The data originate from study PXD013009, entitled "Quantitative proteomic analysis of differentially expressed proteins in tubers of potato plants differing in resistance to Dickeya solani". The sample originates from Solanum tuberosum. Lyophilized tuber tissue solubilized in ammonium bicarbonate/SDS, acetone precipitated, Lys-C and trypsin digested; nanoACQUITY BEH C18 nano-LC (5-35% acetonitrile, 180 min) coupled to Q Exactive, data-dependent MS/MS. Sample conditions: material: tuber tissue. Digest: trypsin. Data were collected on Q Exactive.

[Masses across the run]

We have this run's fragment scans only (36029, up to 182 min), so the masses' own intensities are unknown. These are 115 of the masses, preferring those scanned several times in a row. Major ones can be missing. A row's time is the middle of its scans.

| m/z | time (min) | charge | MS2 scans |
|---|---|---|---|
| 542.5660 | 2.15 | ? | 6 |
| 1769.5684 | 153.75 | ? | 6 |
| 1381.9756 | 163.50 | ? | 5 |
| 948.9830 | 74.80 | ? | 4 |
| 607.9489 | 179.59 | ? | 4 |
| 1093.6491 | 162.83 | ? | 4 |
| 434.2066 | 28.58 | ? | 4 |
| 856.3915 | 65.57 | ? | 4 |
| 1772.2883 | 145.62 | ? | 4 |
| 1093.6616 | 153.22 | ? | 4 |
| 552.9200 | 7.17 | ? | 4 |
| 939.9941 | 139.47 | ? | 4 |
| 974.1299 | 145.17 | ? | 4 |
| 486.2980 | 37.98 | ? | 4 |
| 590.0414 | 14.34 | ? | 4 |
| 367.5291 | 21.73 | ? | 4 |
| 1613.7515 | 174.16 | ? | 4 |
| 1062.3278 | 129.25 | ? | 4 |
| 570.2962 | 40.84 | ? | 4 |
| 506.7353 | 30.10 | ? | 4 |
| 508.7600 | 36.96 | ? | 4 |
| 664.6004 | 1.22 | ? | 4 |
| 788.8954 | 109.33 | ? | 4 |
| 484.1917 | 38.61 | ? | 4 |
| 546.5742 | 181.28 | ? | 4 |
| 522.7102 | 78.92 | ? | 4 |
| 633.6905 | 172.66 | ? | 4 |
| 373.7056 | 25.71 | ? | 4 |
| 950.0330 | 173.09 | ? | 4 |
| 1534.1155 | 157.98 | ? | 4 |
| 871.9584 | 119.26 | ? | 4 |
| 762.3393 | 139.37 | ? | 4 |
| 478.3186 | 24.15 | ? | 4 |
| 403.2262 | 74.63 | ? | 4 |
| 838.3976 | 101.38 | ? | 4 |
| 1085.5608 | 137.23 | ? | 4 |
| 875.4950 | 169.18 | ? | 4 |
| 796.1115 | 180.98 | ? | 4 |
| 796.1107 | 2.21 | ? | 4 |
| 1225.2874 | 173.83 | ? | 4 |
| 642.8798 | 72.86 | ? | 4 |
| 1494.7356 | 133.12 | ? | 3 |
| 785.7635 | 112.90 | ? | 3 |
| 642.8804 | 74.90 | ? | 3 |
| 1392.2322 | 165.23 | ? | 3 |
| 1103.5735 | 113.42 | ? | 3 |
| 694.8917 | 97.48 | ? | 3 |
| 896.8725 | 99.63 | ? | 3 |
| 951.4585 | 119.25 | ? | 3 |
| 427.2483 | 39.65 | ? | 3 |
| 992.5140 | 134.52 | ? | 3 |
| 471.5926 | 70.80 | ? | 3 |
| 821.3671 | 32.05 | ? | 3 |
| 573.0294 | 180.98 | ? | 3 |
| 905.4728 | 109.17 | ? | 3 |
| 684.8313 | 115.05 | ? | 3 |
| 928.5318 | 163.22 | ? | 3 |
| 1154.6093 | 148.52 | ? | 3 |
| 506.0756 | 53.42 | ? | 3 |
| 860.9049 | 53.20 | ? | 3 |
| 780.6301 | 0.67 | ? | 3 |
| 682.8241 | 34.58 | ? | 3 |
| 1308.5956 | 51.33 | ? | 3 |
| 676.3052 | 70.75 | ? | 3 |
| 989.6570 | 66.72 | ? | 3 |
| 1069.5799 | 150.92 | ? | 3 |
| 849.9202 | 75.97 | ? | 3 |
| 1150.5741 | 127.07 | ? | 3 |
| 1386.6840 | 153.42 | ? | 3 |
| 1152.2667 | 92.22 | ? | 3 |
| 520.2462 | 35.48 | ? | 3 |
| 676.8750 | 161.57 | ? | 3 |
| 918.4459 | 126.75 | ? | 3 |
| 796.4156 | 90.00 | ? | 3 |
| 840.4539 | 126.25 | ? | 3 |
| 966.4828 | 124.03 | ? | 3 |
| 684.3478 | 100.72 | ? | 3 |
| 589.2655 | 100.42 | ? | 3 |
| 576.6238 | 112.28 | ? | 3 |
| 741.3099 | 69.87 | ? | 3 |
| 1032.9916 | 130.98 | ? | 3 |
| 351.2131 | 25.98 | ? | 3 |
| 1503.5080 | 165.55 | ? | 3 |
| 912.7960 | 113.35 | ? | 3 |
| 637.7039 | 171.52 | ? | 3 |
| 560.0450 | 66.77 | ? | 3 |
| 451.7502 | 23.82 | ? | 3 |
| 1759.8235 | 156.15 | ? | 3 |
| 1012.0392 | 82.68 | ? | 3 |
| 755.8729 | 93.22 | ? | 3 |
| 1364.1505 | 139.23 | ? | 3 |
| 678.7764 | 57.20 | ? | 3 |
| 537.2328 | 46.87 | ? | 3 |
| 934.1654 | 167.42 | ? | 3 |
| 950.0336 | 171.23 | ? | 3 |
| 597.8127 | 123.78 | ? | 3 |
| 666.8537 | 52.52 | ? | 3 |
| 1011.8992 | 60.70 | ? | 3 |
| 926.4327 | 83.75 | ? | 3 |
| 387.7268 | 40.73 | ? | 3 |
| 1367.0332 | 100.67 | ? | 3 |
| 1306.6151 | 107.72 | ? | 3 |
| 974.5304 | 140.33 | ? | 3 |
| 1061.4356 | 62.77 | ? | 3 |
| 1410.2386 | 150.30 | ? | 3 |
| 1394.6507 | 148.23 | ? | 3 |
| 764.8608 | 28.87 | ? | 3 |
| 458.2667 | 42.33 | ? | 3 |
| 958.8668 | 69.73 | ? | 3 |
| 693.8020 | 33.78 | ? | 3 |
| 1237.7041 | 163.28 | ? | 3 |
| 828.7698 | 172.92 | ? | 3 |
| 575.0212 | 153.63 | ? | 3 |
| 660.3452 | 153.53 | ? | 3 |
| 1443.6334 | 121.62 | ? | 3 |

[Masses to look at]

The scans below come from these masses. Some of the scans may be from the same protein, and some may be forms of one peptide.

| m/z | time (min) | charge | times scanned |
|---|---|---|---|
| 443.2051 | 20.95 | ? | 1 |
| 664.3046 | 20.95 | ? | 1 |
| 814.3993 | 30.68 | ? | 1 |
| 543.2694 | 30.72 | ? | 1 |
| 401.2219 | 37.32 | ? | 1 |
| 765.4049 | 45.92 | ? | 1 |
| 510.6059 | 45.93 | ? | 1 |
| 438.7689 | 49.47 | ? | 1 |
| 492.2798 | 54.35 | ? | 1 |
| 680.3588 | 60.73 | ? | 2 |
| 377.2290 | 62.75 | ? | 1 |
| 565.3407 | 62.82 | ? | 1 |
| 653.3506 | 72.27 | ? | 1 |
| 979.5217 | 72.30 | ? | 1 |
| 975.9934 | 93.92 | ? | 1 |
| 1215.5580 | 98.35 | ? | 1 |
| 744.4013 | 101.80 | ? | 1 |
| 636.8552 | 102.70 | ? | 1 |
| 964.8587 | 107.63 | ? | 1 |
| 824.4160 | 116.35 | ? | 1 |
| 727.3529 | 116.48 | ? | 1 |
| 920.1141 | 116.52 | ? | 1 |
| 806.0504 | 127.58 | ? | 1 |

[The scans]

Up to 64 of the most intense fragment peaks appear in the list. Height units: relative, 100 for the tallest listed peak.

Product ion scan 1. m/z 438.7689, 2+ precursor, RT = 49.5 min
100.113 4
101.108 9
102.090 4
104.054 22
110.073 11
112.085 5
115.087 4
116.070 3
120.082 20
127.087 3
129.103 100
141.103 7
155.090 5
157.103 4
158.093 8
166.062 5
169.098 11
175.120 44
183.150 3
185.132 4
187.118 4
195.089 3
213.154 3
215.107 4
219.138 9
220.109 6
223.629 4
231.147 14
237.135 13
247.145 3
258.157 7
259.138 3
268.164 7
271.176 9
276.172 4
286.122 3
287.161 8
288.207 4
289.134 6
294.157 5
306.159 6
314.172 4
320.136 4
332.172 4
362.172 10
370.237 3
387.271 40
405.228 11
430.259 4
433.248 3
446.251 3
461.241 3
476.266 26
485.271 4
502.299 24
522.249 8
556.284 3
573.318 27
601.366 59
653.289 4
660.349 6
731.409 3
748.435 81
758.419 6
Leading candidate: KFVDVLR
Conf.: near certain, 99%
From: Fructose-bisphosphate aldolase (KY290_024095, A0ABQ7UPQ8)
Explained peaks:
175.120 y1
288.207 y2
387.271 y3
502.299 y4
601.366 y5
748.435 y6
276.172 b2
158.093 y1-17
271.176 y2-17
485.271 y4-17
731.409 y6-17
258.157 b2-18
101.108 a1
430.259 prec-17^2
247.145 internal FV
314.172 internal VDV
362.172 internal FVD
461.241 internal FVDV
120.082 Imm-F
Likely co-fragmented peptide: VHGPMMSPAVMR [z=3] - b2 237.135, b3 294.157, y2 306.159, y3 405.228, y4 476.266, b5 522.249, y5 573.318, b6 653.289, y6 660.349

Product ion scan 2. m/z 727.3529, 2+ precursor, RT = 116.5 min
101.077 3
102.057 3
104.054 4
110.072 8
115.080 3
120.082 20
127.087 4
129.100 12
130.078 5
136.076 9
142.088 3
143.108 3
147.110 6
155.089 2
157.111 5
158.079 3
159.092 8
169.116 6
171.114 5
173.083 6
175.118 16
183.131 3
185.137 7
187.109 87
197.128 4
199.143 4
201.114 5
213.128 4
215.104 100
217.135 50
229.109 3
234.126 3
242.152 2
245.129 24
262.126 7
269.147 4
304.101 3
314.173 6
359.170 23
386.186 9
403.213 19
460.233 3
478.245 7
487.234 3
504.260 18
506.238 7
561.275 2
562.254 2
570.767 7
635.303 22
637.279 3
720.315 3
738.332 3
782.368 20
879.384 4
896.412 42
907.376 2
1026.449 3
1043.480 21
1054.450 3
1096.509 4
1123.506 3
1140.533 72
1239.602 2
Leading candidate: DVVPFNFMTPMR
Conf.: near certain, 99%
From: 2-hydroxyacyl-CoA lyase (KY290_015229, A0ABQ7VS13)
Explained peaks:
175.118 y1
403.213 y3
504.260 y4
635.303 y5
782.368 y6
896.412 y7
1043.480 y8
1140.533 y9
570.767 y9^2
1239.602 y10
215.104 b2
314.173 b3
386.186 y3-17
487.234 y4-17
879.384 y7-17
1026.449 y8-17
1123.506 y9-17
562.254 y9-17^2
187.109 a2
197.128 internal VP
199.143 internal VV
217.135 internal PF-28
245.129 internal PF
359.170 internal PFN
506.238 internal PFNF
637.279 internal PFNFM
738.332 internal PFNFMT
104.054 Imm-M
120.082 Imm-F

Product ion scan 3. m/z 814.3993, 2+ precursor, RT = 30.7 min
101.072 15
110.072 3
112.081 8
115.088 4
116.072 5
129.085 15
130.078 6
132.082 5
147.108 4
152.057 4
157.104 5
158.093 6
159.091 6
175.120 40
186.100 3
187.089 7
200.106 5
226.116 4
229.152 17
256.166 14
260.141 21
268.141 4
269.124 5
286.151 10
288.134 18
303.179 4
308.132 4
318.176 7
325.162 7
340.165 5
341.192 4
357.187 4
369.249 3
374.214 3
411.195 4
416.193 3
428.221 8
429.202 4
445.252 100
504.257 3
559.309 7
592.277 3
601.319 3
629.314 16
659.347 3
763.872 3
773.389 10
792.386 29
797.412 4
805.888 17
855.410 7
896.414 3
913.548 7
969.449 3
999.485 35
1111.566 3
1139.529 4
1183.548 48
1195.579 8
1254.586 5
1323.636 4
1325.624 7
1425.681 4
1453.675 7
Leading candidate: TWQGRPENVDAAQR
Conf.: near certain, 99%
From: Fructose-bisphosphate aldolase (KY290_024095, A0ABQ7UPQ8)
Explained peaks:
175.120 y1
303.179 y2
374.214 y3
445.252 y4
659.347 y6
773.389 y7
999.485 y9
763.872 y13^2
288.134 b2
416.193 b3
629.314 b5
855.410 b7
969.449 b8
1183.548 b10
592.277 b10^2
1254.586 b11
1325.624 b12
1453.675 b13
158.093 y1-17
286.151 y2-17
357.187 y3-17
428.221 y4-17
1195.579 y11-17
1323.636 y12-17
260.141 a2
601.319 a5
1425.681 a13
805.888 prec-17^2
101.072 Imm-Q
159.091 Imm-W

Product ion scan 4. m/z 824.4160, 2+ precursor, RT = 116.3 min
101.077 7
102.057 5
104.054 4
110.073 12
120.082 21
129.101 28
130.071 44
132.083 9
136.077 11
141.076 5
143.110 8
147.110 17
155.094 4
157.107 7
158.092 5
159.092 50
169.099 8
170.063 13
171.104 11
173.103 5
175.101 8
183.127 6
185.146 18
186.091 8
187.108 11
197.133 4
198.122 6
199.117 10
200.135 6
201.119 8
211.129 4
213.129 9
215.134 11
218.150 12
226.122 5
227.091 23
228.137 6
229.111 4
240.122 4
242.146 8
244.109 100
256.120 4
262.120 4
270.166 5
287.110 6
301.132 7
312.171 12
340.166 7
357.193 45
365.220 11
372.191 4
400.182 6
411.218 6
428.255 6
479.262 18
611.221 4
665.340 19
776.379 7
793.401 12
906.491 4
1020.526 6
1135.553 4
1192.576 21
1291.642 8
Leading candidate: WGLVGDNIQWNFAK
Conf.: near certain, 99%
From: Glutathione peroxidase (KY290_010135, A0ABQ7VWZ0)
Explained peaks:
218.150 y2
365.220 y3
479.262 y4
665.340 y5
793.401 y6
906.491 y7
1020.526 y8
1135.553 y9
1192.576 y10
1291.642 y11
244.109 b2
357.193 b3
129.101 y1-18
776.379 y6-17
262.120 internal NF
301.132 internal WN
400.182 internal GDNI
120.082 Imm-F
159.092 Imm-W

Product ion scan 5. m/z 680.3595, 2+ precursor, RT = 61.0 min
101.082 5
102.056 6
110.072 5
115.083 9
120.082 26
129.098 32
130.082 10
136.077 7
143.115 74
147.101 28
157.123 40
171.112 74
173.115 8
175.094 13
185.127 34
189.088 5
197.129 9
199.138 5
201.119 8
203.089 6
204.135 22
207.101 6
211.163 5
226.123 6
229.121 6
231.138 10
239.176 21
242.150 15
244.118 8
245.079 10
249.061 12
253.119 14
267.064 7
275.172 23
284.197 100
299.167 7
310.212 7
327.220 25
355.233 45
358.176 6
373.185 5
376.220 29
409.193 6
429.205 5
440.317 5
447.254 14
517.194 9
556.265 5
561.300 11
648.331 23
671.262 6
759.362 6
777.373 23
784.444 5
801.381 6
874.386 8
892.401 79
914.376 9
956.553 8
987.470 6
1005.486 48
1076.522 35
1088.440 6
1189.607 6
Leading candidate: GILAIDESNATAGK
Conf.: near certain, 99%
From: Fructose-bisphosphate aldolase (KY290_024095, A0ABQ7UPQ8)
Explained peaks:
204.135 y2
275.172 y3
376.220 y4
447.254 y5
561.300 y6
648.331 y7
777.373 y8
892.401 y9
1005.486 y10
1076.522 y11
1189.607 y12
171.112 b2
284.197 b3
355.233 b4
759.362 y8-18
874.386 y9-18
987.470 y10-18
143.115 a2
185.127 internal LA
102.056 Imm-E

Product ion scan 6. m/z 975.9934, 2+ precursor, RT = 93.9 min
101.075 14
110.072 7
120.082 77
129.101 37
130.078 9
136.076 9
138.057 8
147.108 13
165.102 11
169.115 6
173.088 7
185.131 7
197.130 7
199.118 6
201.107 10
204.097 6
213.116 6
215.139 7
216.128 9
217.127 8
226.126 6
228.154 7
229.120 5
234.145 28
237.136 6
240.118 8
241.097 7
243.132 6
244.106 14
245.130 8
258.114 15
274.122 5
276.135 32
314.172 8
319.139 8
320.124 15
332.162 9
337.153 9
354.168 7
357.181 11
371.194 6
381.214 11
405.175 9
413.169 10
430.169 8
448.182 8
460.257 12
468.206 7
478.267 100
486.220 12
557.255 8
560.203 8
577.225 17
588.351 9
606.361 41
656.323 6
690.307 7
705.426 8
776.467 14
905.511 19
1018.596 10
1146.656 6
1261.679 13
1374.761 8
Leading candidate: GDFQELDQIEAVKPFSK
Conf.: near certain, 99%
From: 2-hydroxyacyl-CoA lyase (KY290_015229, A0ABQ7VS13)
Explained peaks:
234.145 y2
381.214 y3
478.267 y4
606.361 y5
705.426 y6
776.467 y7
905.511 y8
1018.596 y9
1146.656 y10
1261.679 y11
1374.761 y12
320.124 b3
448.182 b4
577.225 b5
690.307 b6
129.101 y1-18
460.257 y4-18
588.351 y5-18
430.169 b4-18
560.203 b5-17
215.139 internal EL-28
229.120 internal LD
243.132 internal EL
245.130 internal PF
276.135 internal FQ
314.172 internal IEA
332.162 internal PFS
371.194 internal QEL
405.175 internal FQE
486.220 internal QELD
120.082 Imm-F

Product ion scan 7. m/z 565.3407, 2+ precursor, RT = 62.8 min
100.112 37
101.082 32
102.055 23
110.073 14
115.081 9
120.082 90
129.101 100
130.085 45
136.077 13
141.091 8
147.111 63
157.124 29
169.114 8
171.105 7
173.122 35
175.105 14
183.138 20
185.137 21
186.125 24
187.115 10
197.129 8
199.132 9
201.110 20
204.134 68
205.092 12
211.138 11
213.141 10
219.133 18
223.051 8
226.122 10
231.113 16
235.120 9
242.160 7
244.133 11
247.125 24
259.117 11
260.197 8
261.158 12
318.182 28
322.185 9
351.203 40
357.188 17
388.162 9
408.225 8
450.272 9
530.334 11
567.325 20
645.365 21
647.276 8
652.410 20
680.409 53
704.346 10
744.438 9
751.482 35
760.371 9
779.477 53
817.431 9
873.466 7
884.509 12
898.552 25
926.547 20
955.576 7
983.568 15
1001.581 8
Leading candidate: AERPLIVFGK
Conf.: near certain, 99%
From: 2-hydroxyacyl-CoA lyase (KY290_015229, A0ABQ7VS13)
Explained peaks:
147.111 y1
204.134 y2
351.203 y3
450.272 y4
357.188 b3
567.325 b5
680.409 b6
779.477 b7
926.547 b8
983.568 b9
129.101 y1-18
130.085 y1-17
186.125 y2-18
652.410 a6
751.482 a7
898.552 a8
955.576 a9
102.055 Imm-E
120.082 Imm-F

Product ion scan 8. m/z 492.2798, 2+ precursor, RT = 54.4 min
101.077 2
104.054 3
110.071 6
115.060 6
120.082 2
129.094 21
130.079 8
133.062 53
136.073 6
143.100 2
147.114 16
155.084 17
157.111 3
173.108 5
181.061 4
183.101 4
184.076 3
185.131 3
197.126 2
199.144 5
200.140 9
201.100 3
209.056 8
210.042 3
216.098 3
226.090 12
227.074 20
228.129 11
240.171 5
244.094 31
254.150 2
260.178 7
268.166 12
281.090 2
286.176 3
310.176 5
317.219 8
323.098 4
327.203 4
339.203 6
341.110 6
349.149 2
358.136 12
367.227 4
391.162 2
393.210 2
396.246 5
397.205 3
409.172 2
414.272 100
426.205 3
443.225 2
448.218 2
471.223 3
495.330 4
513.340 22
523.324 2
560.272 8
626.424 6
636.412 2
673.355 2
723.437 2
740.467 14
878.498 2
Leading candidate: DQNIVPGIK
Conf.: near certain, 99%
From: Fructose-bisphosphate aldolase (KY290_024095, A0ABQ7UPQ8)
Explained peaks:
147.114 y1
317.219 y3
414.272 y4
513.340 y5
626.424 y6
740.467 y7
244.094 b2
358.136 b3
471.223 b4
723.437 y7-17
341.110 b3-17
216.098 a2
443.225 a4
254.150 internal VPG
268.166 internal PGI
327.203 internal NIV

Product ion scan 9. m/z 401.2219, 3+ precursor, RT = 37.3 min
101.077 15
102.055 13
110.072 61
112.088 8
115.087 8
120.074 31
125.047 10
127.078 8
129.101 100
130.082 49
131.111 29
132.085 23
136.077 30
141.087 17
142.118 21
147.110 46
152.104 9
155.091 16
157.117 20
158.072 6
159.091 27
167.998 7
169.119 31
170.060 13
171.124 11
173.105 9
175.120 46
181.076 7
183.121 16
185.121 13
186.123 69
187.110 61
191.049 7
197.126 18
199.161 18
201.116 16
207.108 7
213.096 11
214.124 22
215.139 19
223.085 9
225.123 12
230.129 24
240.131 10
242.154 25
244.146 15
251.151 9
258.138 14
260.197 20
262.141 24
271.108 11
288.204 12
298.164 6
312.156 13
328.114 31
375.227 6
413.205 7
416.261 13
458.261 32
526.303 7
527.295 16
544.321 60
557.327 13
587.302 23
Leading candidate: KIMELEVPDK
Conf.: toss-up, 45%
From: Uncharacterized protein (M1DLP5), if the peptide is right
Explained peaks:
147.110 y1
262.141 y2
458.261 y4
587.302 y5
129.101 y1-18
102.055 Imm-E

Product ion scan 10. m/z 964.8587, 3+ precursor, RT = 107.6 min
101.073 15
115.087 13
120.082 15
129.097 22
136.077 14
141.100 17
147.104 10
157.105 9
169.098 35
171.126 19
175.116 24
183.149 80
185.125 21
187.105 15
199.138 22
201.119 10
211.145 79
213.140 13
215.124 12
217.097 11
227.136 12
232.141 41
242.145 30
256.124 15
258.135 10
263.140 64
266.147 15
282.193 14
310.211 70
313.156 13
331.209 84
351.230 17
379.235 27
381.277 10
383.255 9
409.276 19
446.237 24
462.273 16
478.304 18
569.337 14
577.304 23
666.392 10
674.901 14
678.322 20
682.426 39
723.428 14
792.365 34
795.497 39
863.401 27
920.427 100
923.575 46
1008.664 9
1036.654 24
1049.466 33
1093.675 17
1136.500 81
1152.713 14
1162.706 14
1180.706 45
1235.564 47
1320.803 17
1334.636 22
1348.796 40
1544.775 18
Leading candidate: IIRDAILQLGSPAPIVVSEGANTMDVGR
Conf.: near certain, 99%
From: 2-hydroxyacyl-CoA lyase (KY290_015229, A0ABQ7VS13)
Explained peaks:
175.116 y1
232.141 y2
331.209 y3
446.237 y4
678.322 y6
792.365 y7
863.401 y8
920.427 y9
1049.466 y10
1136.500 y11
1235.564 y12
1334.636 y13
1544.775 y15
569.337 b5
682.426 b6
923.575 b8
1036.654 b9
1093.675 b10
1180.706 b11
1348.796 b13
674.901 b13^2
723.428 b14^2
1162.706 b11-18
666.392 b13-17^2
1008.664 a9
1152.713 a11
1320.803 a13
169.098 internal PA
183.149 internal PI-28
211.145 internal PI
310.211 internal PIV
379.235 internal PAPI
478.304 internal PAPIV

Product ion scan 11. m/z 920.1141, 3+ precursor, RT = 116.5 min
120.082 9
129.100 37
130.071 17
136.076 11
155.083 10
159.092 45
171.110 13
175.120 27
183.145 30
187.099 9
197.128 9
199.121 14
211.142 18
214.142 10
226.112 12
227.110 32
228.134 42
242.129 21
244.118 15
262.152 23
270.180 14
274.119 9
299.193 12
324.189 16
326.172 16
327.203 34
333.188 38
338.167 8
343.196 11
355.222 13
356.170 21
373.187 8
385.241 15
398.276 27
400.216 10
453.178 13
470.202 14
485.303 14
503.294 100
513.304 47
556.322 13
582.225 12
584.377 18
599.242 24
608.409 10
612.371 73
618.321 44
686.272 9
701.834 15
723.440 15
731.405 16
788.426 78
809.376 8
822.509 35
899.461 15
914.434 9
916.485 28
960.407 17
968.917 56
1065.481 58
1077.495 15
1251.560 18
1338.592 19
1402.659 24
Leading candidate: VDKGLVPLPGSNNESWC[Methylthio]QGLDGLASR
Conf.: near certain, 99%
From: Fructose-bisphosphate aldolase (KY290_024095, A0ABQ7UPQ8)
Explained peaks:
175.120 y1
262.152 y2
333.188 y3
503.294 y5
618.321 y6
731.405 y7
788.426 y8
916.485 y9
1065.481 y10
1251.560 y11
1338.592 y12
968.917 y18^2
343.196 b3
400.216 b4
513.304 b5
612.371 b6
822.509 b8
899.461 y9-17
960.407 y18-17^2
326.172 b3-17
584.377 a6
914.434 prec-17^3
155.083 internal PG
197.128 internal VP
270.180 internal GLV
274.119 internal SW
398.276 internal KGLV
470.202 internal PGSNN
599.242 internal PGSNNE
159.092 Imm-W

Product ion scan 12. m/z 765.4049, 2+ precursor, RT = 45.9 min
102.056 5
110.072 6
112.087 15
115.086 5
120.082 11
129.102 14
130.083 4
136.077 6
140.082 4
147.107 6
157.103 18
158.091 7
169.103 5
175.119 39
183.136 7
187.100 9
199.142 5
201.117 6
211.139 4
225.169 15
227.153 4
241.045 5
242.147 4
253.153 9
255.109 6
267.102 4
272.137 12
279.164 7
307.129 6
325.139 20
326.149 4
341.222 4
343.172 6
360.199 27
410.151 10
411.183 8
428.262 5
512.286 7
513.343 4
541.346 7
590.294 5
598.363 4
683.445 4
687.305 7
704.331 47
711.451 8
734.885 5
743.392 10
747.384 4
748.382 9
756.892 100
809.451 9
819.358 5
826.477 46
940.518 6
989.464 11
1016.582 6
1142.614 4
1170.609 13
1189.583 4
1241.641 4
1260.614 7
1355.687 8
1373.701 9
Leading candidate: RLASIGLDNTEANR
Conf.: near certain, 99%
From: Fructose-bisphosphate aldolase (KY290_024095, A0ABQ7UPQ8)
Explained peaks:
175.119 y1
360.199 y3
590.294 y5
704.331 y6
819.358 y7
989.464 y9
1189.583 y11
1260.614 y12
1373.701 y13
428.262 b4
541.346 b5
598.363 b6
711.451 b7
826.477 b8
940.518 b9
1170.609 b11
1241.641 b12
1355.687 b13
158.091 y1-17
272.137 y2-17
343.172 y3-17
687.305 y6-17
809.451 b8-17
512.286 b10-18^2
1142.614 a11
756.892 prec-17^2
102.056 Imm-E
112.087 Imm-R-17

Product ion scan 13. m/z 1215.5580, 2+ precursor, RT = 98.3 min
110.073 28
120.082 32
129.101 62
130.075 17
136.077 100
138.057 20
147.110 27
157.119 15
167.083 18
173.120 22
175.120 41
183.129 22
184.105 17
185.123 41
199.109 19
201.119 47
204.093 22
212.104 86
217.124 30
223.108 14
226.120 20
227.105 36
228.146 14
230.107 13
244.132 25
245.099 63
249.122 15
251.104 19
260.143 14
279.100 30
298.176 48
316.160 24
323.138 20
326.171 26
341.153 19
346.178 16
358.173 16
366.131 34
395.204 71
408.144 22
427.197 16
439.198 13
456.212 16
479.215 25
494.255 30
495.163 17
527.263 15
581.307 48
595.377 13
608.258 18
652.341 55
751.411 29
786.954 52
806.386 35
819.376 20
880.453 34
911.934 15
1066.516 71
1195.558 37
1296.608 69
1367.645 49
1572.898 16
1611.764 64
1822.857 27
Leading candidate: LSYDEPNPFATEGEEVASVGYR
Conf.: near certain, 99%
From: Eukaryotic translation initiation factor 3 subunit D (KY290_014555, A0ABQ7VQ05)
Explained peaks:
175.120 y1
395.204 y3
581.307 y5
652.341 y6
751.411 y7
880.453 y8
1066.516 y10
1195.558 y11
1296.608 y12
1367.645 y13
1611.764 y15
806.386 y15^2
1822.857 y17
911.934 y17^2
479.215 b4
608.258 b5
346.178 b3-18
212.104 internal PN
223.108 internal SY-28
251.104 internal SY
279.100 internal YD
366.131 internal SYD
527.263 internal PNPFA
120.082 Imm-F
136.077 Imm-Y

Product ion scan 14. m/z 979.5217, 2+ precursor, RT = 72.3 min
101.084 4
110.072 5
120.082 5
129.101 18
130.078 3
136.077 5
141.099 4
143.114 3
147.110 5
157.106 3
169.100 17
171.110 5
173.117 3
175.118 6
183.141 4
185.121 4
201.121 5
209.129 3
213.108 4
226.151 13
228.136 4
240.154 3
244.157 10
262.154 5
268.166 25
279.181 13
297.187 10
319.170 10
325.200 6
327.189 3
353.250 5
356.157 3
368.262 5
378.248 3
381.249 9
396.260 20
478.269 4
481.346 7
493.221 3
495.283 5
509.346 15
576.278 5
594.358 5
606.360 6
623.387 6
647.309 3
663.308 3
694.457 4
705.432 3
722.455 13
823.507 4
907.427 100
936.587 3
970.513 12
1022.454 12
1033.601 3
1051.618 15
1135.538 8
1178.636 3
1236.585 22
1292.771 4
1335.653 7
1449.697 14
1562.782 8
Leading candidate: KPAVINVTIDPYAGAESGR
Conf.: near certain, 99%
From: 2-hydroxyacyl-CoA lyase (KY290_015229, A0ABQ7VS13)
Explained peaks:
175.118 y1
319.170 y3
576.278 y6
647.309 y7
907.427 y9
1022.454 y10
1135.538 y11
1236.585 y12
1335.653 y13
1449.697 y14
1562.782 y15
396.260 b4
509.346 b5
623.387 b6
722.455 b7
823.507 b8
936.587 b9
1051.618 b10
157.106 y1-18
209.129 b2-17
279.181 b3-18
378.248 b4-18
606.360 b6-17
705.432 b7-17
1033.601 b10-18
694.457 a7
970.513 prec-18^2
228.136 internal IN
268.166 internal PAV
381.249 internal PAVI
594.358 internal PAVINV
136.077 Imm-Y

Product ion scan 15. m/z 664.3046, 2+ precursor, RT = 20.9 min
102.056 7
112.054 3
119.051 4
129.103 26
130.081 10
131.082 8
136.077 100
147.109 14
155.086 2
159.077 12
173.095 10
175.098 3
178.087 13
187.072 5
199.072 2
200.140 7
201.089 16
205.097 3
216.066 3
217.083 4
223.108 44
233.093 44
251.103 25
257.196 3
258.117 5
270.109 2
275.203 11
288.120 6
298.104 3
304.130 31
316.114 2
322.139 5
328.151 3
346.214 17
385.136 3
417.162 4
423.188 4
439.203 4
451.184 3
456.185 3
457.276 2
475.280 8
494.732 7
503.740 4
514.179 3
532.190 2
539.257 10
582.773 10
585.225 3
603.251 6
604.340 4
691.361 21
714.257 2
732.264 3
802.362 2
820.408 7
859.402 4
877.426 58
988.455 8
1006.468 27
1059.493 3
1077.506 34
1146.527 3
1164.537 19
Leading candidate: YSAEGESEEAKK
Conf.: near certain, 99%
From: Fructose-bisphosphate aldolase (KY290_024095, A0ABQ7UPQ8)
Explained peaks:
691.361 y6
820.408 y7
877.426 y8
1006.468 y9
503.740 y9^2
1077.506 y10
539.257 y10^2
1164.537 y11
582.773 y11^2
251.103 b2
322.139 b3
451.184 b4
129.103 y1-18
257.196 y2-18
457.276 y4-18
988.455 y9-18
494.732 y9-18^2
1059.493 y10-18
1146.527 y11-18
233.093 b2-18
304.130 b3-18
223.108 a2
423.188 a4
131.082 internal SA-28
159.077 internal SA
187.072 internal EG
199.072 internal ES-18
200.140 internal AK
201.089 internal AE
217.083 internal ES
270.109 internal SAE-18
288.120 internal SAE
298.104 internal EGE-18
316.114 internal EGE
417.162 internal SEEA
102.056 Imm-E
136.077 Imm-Y

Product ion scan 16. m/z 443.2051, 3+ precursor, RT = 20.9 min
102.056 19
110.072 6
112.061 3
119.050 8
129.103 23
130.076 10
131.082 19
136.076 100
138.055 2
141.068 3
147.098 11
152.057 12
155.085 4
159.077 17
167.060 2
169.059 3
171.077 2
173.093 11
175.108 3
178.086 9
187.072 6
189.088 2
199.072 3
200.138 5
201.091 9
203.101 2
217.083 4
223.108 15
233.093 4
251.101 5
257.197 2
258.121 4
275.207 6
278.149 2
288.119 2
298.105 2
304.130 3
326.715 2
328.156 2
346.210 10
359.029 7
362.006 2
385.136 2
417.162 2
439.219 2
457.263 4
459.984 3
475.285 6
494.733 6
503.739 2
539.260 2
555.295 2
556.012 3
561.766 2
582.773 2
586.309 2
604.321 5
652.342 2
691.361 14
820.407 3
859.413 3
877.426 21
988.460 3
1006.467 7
The same neutral mass as scan 15, at another charge and at about the same time. The peaks in common include scan 15's b2, y6, y7, y8, y9, y9^2, y10^2 and y11^2.
Leading candidate: YSAEGESEEAKK
Conf.: near certain, 99%
From: Fructose-bisphosphate aldolase (KY290_024095, A0ABQ7UPQ8)
Explained peaks:
275.207 y2
475.285 y4
604.321 y5
691.361 y6
820.407 y7
877.426 y8
439.219 y8^2
1006.467 y9
503.739 y9^2
539.260 y10^2
582.773 y11^2
251.101 b2
129.103 y1-18
257.197 y2-18
586.309 y5-18
859.413 y8-18
988.460 y9-18
494.733 y9-18^2
233.093 b2-18
304.130 b3-18
223.108 a2
131.082 internal SA-28
159.077 internal SA
169.059 internal EG-18
187.072 internal EG
189.088 internal ES-28
199.072 internal ES-18
200.138 internal AK
217.083 internal ES
288.119 internal SAE
417.162 internal SEEA
102.056 Imm-E
136.076 Imm-Y

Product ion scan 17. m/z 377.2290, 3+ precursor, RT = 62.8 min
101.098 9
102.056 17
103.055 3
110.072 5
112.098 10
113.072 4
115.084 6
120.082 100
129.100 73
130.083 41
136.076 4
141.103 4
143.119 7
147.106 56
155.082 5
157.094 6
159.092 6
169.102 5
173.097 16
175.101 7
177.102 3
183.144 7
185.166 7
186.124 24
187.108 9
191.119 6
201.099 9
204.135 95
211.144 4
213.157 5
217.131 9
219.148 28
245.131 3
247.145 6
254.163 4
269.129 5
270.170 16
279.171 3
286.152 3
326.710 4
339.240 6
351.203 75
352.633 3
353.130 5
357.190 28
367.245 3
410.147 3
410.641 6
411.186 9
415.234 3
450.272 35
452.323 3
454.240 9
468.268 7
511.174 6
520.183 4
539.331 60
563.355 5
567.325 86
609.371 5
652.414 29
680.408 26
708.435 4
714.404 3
The same neutral mass as scan 7, at another charge and at about the same time. Shared peaks include scan 7's b3, b5, b6, y2, y3 and y4.
Leading candidate: AERPLIVFGK
Conf.: near certain, 99%
From: 2-hydroxyacyl-CoA lyase (KY290_015229, A0ABQ7VS13)
Explained peaks:
204.135 y2
351.203 y3
450.272 y4
563.355 y5
357.190 b3
454.240 b4
567.325 b5
680.408 b6
186.124 y2-18
187.108 y2-17
539.331 a5
652.414 a6
211.144 internal PL
219.148 internal VF-28
247.145 internal VF
254.163 internal RP
286.152 internal ER
367.245 internal RPL
102.056 Imm-E
120.082 Imm-F

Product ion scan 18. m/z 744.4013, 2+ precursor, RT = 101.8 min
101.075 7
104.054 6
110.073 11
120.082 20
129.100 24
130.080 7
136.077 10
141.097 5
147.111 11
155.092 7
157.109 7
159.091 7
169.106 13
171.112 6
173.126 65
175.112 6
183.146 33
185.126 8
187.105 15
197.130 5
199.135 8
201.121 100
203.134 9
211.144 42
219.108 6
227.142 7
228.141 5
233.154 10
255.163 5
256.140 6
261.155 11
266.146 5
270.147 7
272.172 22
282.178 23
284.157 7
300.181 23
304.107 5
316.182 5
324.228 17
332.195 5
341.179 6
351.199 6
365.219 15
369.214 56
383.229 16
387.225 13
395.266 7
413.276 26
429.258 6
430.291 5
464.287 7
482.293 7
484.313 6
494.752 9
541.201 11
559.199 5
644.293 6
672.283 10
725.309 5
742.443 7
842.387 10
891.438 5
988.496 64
Leading candidate: TVVSIPC[Methylthio]GPSALAVK
Conf.: very likely, 90%
From: Fructose-bisphosphate aldolase (KY290_024095, A0ABQ7UPQ8)
Explained peaks:
147.111 y1
742.443 y8
891.438 y9
988.496 y10
494.752 y10^2
201.121 b2
387.225 b4
129.100 y1-18
413.276 y4-17
484.313 y5-17
282.178 b3-18
369.214 b4-18
482.293 b5-18
173.126 a2
171.112 internal AV
185.126 internal AL
187.105 internal VS
211.144 internal IP
559.199 internal PC[Methylthio]GPSA

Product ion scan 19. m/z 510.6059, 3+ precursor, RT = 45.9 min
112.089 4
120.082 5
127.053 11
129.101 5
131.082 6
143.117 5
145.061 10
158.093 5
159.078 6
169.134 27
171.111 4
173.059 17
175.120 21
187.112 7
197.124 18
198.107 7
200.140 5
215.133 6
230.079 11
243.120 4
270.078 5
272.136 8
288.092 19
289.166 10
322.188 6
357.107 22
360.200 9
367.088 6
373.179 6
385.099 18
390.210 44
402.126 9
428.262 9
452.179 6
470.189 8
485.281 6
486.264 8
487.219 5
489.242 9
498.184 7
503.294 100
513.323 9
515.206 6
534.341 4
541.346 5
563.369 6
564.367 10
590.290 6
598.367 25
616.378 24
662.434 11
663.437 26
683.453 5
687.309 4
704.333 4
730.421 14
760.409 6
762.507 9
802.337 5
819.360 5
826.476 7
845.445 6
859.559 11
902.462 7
Same neutral mass as scan 12, in a different charge state and at about the same time. The peaks in common include scan 12's b5, b6, b8, y1, y3, y5, y6 and y7.
Leading candidate: RLASIGLDNTEANR
Conf.: near certain, 99%
From: Fructose-bisphosphate aldolase (KY290_024095, A0ABQ7UPQ8)
Explained peaks:
175.120 y1
289.166 y2
360.200 y3
489.242 y4
590.290 y5
704.333 y6
819.360 y7
428.262 b4
541.346 b5
598.367 b6
826.476 b8
158.093 y1-17
272.136 y2-17
687.309 y6-17
802.337 y7-17

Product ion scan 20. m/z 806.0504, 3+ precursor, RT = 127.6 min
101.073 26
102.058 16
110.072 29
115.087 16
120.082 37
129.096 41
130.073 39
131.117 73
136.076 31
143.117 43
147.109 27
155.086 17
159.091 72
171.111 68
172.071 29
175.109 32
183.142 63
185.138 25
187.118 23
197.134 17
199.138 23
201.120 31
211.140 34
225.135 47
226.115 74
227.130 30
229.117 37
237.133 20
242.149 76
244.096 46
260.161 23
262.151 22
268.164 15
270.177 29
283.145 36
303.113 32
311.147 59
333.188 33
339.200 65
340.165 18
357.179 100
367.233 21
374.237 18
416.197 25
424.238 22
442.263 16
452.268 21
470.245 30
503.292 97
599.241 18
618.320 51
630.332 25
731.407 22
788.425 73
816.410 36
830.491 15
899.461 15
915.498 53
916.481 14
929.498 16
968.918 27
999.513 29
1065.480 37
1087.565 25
Against scan 11, the neutral mass is about 342.19 Da lighter. Shared peaks include scan 11's y3, y5, y6, y7, y8, y9, y10 and y18^2. Shifted by that mass: scan 11's b5 to 171.111 (b2 here), b6 to 270.177 (b3 here).
Leading candidate: GLVPLPGSNNESWC[Methylthio]QGLDGLASR
Conf.: near certain, 99%
From: Fructose-bisphosphate aldolase (KY290_024095, A0ABQ7UPQ8)
Explained peaks:
262.151 y2
333.188 y3
503.292 y5
618.320 y6
731.407 y7
788.425 y8
916.481 y9
1065.480 y10
968.918 y18^2
171.111 b2
270.177 b3
367.233 b4
899.461 y9-17
143.117 a2
242.149 internal GLA
268.164 internal LPG
357.179 internal DGLA
599.241 internal PGSNNE
159.091 Imm-W

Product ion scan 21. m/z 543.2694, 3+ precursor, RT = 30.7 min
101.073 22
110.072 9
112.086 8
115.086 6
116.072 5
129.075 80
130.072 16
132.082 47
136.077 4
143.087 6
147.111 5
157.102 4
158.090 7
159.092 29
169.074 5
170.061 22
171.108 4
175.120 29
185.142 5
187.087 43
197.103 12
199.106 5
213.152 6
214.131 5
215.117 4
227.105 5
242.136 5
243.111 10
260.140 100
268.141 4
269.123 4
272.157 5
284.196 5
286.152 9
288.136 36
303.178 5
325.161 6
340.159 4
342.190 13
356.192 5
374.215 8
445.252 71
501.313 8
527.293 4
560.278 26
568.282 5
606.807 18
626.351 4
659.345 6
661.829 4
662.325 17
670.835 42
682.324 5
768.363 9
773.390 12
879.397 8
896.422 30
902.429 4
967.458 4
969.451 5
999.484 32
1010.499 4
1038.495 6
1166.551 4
The same neutral mass as scan 3, at another charge and at about the same time. Shared peaks include that scan's b8, y1, y2, y3, y4, y6, y7 and y9.
Leading candidate: TWQGRPENVDAAQR
Conf.: near certain, 99%
From: Fructose-bisphosphate aldolase (KY290_024095, A0ABQ7UPQ8)
Explained peaks:
175.120 y1
303.178 y2
374.215 y3
445.252 y4
560.278 y5
659.345 y6
773.390 y7
902.429 y8
999.484 y9
606.807 y11^2
670.835 y12^2
288.136 b2
969.451 b8
158.090 y1-17
286.152 y2-17
661.829 y12-18^2
662.325 y12-17^2
260.140 a2
199.106 internal PE-28
214.131 internal GR
227.105 internal PE
342.190 internal QGR
112.086 Imm-R-17
159.092 Imm-W

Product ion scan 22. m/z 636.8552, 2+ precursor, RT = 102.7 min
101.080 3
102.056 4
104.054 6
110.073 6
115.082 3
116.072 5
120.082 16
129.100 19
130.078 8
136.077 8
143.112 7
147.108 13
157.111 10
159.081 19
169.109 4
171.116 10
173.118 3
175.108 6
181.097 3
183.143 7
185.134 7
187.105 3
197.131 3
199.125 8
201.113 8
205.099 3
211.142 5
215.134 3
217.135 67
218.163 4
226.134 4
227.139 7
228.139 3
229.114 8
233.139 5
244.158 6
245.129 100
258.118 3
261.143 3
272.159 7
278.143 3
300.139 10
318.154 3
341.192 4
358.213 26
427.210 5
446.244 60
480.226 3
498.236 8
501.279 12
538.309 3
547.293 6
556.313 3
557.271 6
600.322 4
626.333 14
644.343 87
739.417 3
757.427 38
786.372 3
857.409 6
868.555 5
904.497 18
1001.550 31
Leading candidate: TGIPFLPTPMAK
Conf.: near certain, 99%
From: 2-hydroxyacyl-CoA lyase (KY290_015229, A0ABQ7VS13)
Explained peaks:
446.244 y4
547.293 y5
644.343 y6
757.427 y7
904.497 y8
1001.550 y9
501.279 y9^2
272.159 b3
626.333 y6-18
739.417 y7-18
300.139 internal PMA
358.213 internal IPF
498.236 internal PTPMA
556.313 internal PFLPT
104.054 Imm-M
120.082 Imm-F

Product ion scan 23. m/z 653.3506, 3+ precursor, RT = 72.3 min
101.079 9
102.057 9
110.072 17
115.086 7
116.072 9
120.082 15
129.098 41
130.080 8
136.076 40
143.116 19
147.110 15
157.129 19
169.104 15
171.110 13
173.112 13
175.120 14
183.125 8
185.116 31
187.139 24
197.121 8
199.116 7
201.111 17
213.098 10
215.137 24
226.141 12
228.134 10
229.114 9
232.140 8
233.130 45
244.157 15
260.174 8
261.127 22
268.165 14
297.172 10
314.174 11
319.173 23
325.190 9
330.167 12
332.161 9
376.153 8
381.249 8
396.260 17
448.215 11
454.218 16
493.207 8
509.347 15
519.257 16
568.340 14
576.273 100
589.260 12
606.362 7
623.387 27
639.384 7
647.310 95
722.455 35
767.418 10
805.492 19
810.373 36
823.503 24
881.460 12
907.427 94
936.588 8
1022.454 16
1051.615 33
The same neutral mass as scan 14, at another charge and at about the same time. Shared peaks include that scan's b9, b10, y1, y3, y6, y7, y9 and y10.
Leading candidate: KPAVINVTIDPYAGAESGR
Conf.: near certain, 99%
From: 2-hydroxyacyl-CoA lyase (KY290_015229, A0ABQ7VS13)
Explained peaks:
175.120 y1
232.140 y2
319.173 y3
448.215 y4
519.257 y5
576.273 y6
647.310 y7
810.373 y8
907.427 y9
454.218 y9^2
1022.454 y10
396.260 b4
509.347 b5
623.387 b6
722.455 b7
823.503 b8
936.588 b9
1051.615 b10
606.362 b6-17
805.492 b8-18
215.137 internal TI
228.134 internal IN
268.165 internal PAV
330.167 internal TID
332.161 internal PYA
376.153 internal DPY
381.249 internal PAVI
589.260 internal PYAGAE
136.076 Imm-Y

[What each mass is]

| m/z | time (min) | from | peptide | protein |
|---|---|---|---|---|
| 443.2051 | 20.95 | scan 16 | YSAEGESEEAKK | Fructose-bisphosphate aldolase (A0ABQ7UPQ8) |
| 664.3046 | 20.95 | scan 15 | YSAEGESEEAKK | Fructose-bisphosphate aldolase (A0ABQ7UPQ8) |
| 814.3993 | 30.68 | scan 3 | TWQGRPENVDAAQR | Fructose-bisphosphate aldolase (A0ABQ7UPQ8) |
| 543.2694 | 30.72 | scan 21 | TWQGRPENVDAAQR | Fructose-bisphosphate aldolase (A0ABQ7UPQ8) |
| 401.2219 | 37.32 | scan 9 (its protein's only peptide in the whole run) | KIMELEVPDK (only a guess) | Uncharacterized protein (M1DLP5), if the peptide is right (rests on one peptide) |
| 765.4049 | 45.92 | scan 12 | RLASIGLDNTEANR | Fructose-bisphosphate aldolase (A0ABQ7UPQ8) |
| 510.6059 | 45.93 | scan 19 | RLASIGLDNTEANR | Fructose-bisphosphate aldolase (A0ABQ7UPQ8) |
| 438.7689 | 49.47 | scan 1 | KFVDVLR | Fructose-bisphosphate aldolase (A0ABQ7UPQ8) |
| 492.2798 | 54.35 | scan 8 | DQNIVPGIK | Fructose-bisphosphate aldolase (A0ABQ7UPQ8) |
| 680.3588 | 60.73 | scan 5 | GILAIDESNATAGK | Fructose-bisphosphate aldolase (A0ABQ7UPQ8) |
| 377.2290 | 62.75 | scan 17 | AERPLIVFGK | 2-hydroxyacyl-CoA lyase (A0ABQ7VS13) |
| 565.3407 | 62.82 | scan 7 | AERPLIVFGK | 2-hydroxyacyl-CoA lyase (A0ABQ7VS13) |
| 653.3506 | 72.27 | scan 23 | KPAVINVTIDPYAGAESGR | 2-hydroxyacyl-CoA lyase (A0ABQ7VS13) |
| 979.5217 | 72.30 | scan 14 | KPAVINVTIDPYAGAESGR | 2-hydroxyacyl-CoA lyase (A0ABQ7VS13) |
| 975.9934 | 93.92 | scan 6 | GDFQELDQIEAVKPFSK | 2-hydroxyacyl-CoA lyase (A0ABQ7VS13) |
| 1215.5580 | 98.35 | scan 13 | LSYDEPNPFATEGEEVASVGYR | Eukaryotic translation initiation factor 3 subunit D (A0ABQ7VQ05) |
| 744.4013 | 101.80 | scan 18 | TVVSIPC[Methylthio]GPSALAVK | Fructose-bisphosphate aldolase (A0ABQ7UPQ8) |
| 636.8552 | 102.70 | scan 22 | TGIPFLPTPMAK | 2-hydroxyacyl-CoA lyase (A0ABQ7VS13) |
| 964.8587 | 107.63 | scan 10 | IIRDAILQLGSPAPIVVSEGANTMDVGR | 2-hydroxyacyl-CoA lyase (A0ABQ7VS13) |
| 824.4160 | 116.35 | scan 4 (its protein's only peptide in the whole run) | WGLVGDNIQWNFAK | Glutathione peroxidase (A0ABQ7VWZ0) (rests on one peptide) |
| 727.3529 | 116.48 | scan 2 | DVVPFNFMTPMR | 2-hydroxyacyl-CoA lyase (A0ABQ7VS13) |
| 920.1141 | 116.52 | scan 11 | VDKGLVPLPGSNNESWC[Methylthio]QGLDGLASR | Fructose-bisphosphate aldolase (A0ABQ7UPQ8) |
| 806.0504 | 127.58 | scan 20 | GLVPLPGSNNESWC[Methylthio]QGLDGLASR | Fructose-bisphosphate aldolase (A0ABQ7UPQ8) |

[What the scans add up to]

- Scans 1, 3, 5, 8, 11, 12, 15, 16, 18, 19, 20 and 21: 9 peptides of Fructose-bisphosphate aldolase (KY290_024095, A0ABQ7UPQ8). These scans cover residues 65-92, 128-169, 185-199, 345-358 and 375-386 of its 395 residues.
- Scans 2, 6, 7, 10, 14, 17, 22 and 23: 6 peptides of 2-hydroxyacyl-CoA lyase (KY290_015229, A0ABQ7VS13). These scans cover residues 118-134, 218-227, 245-256, 375-414 and 551-569 of its 574 residues.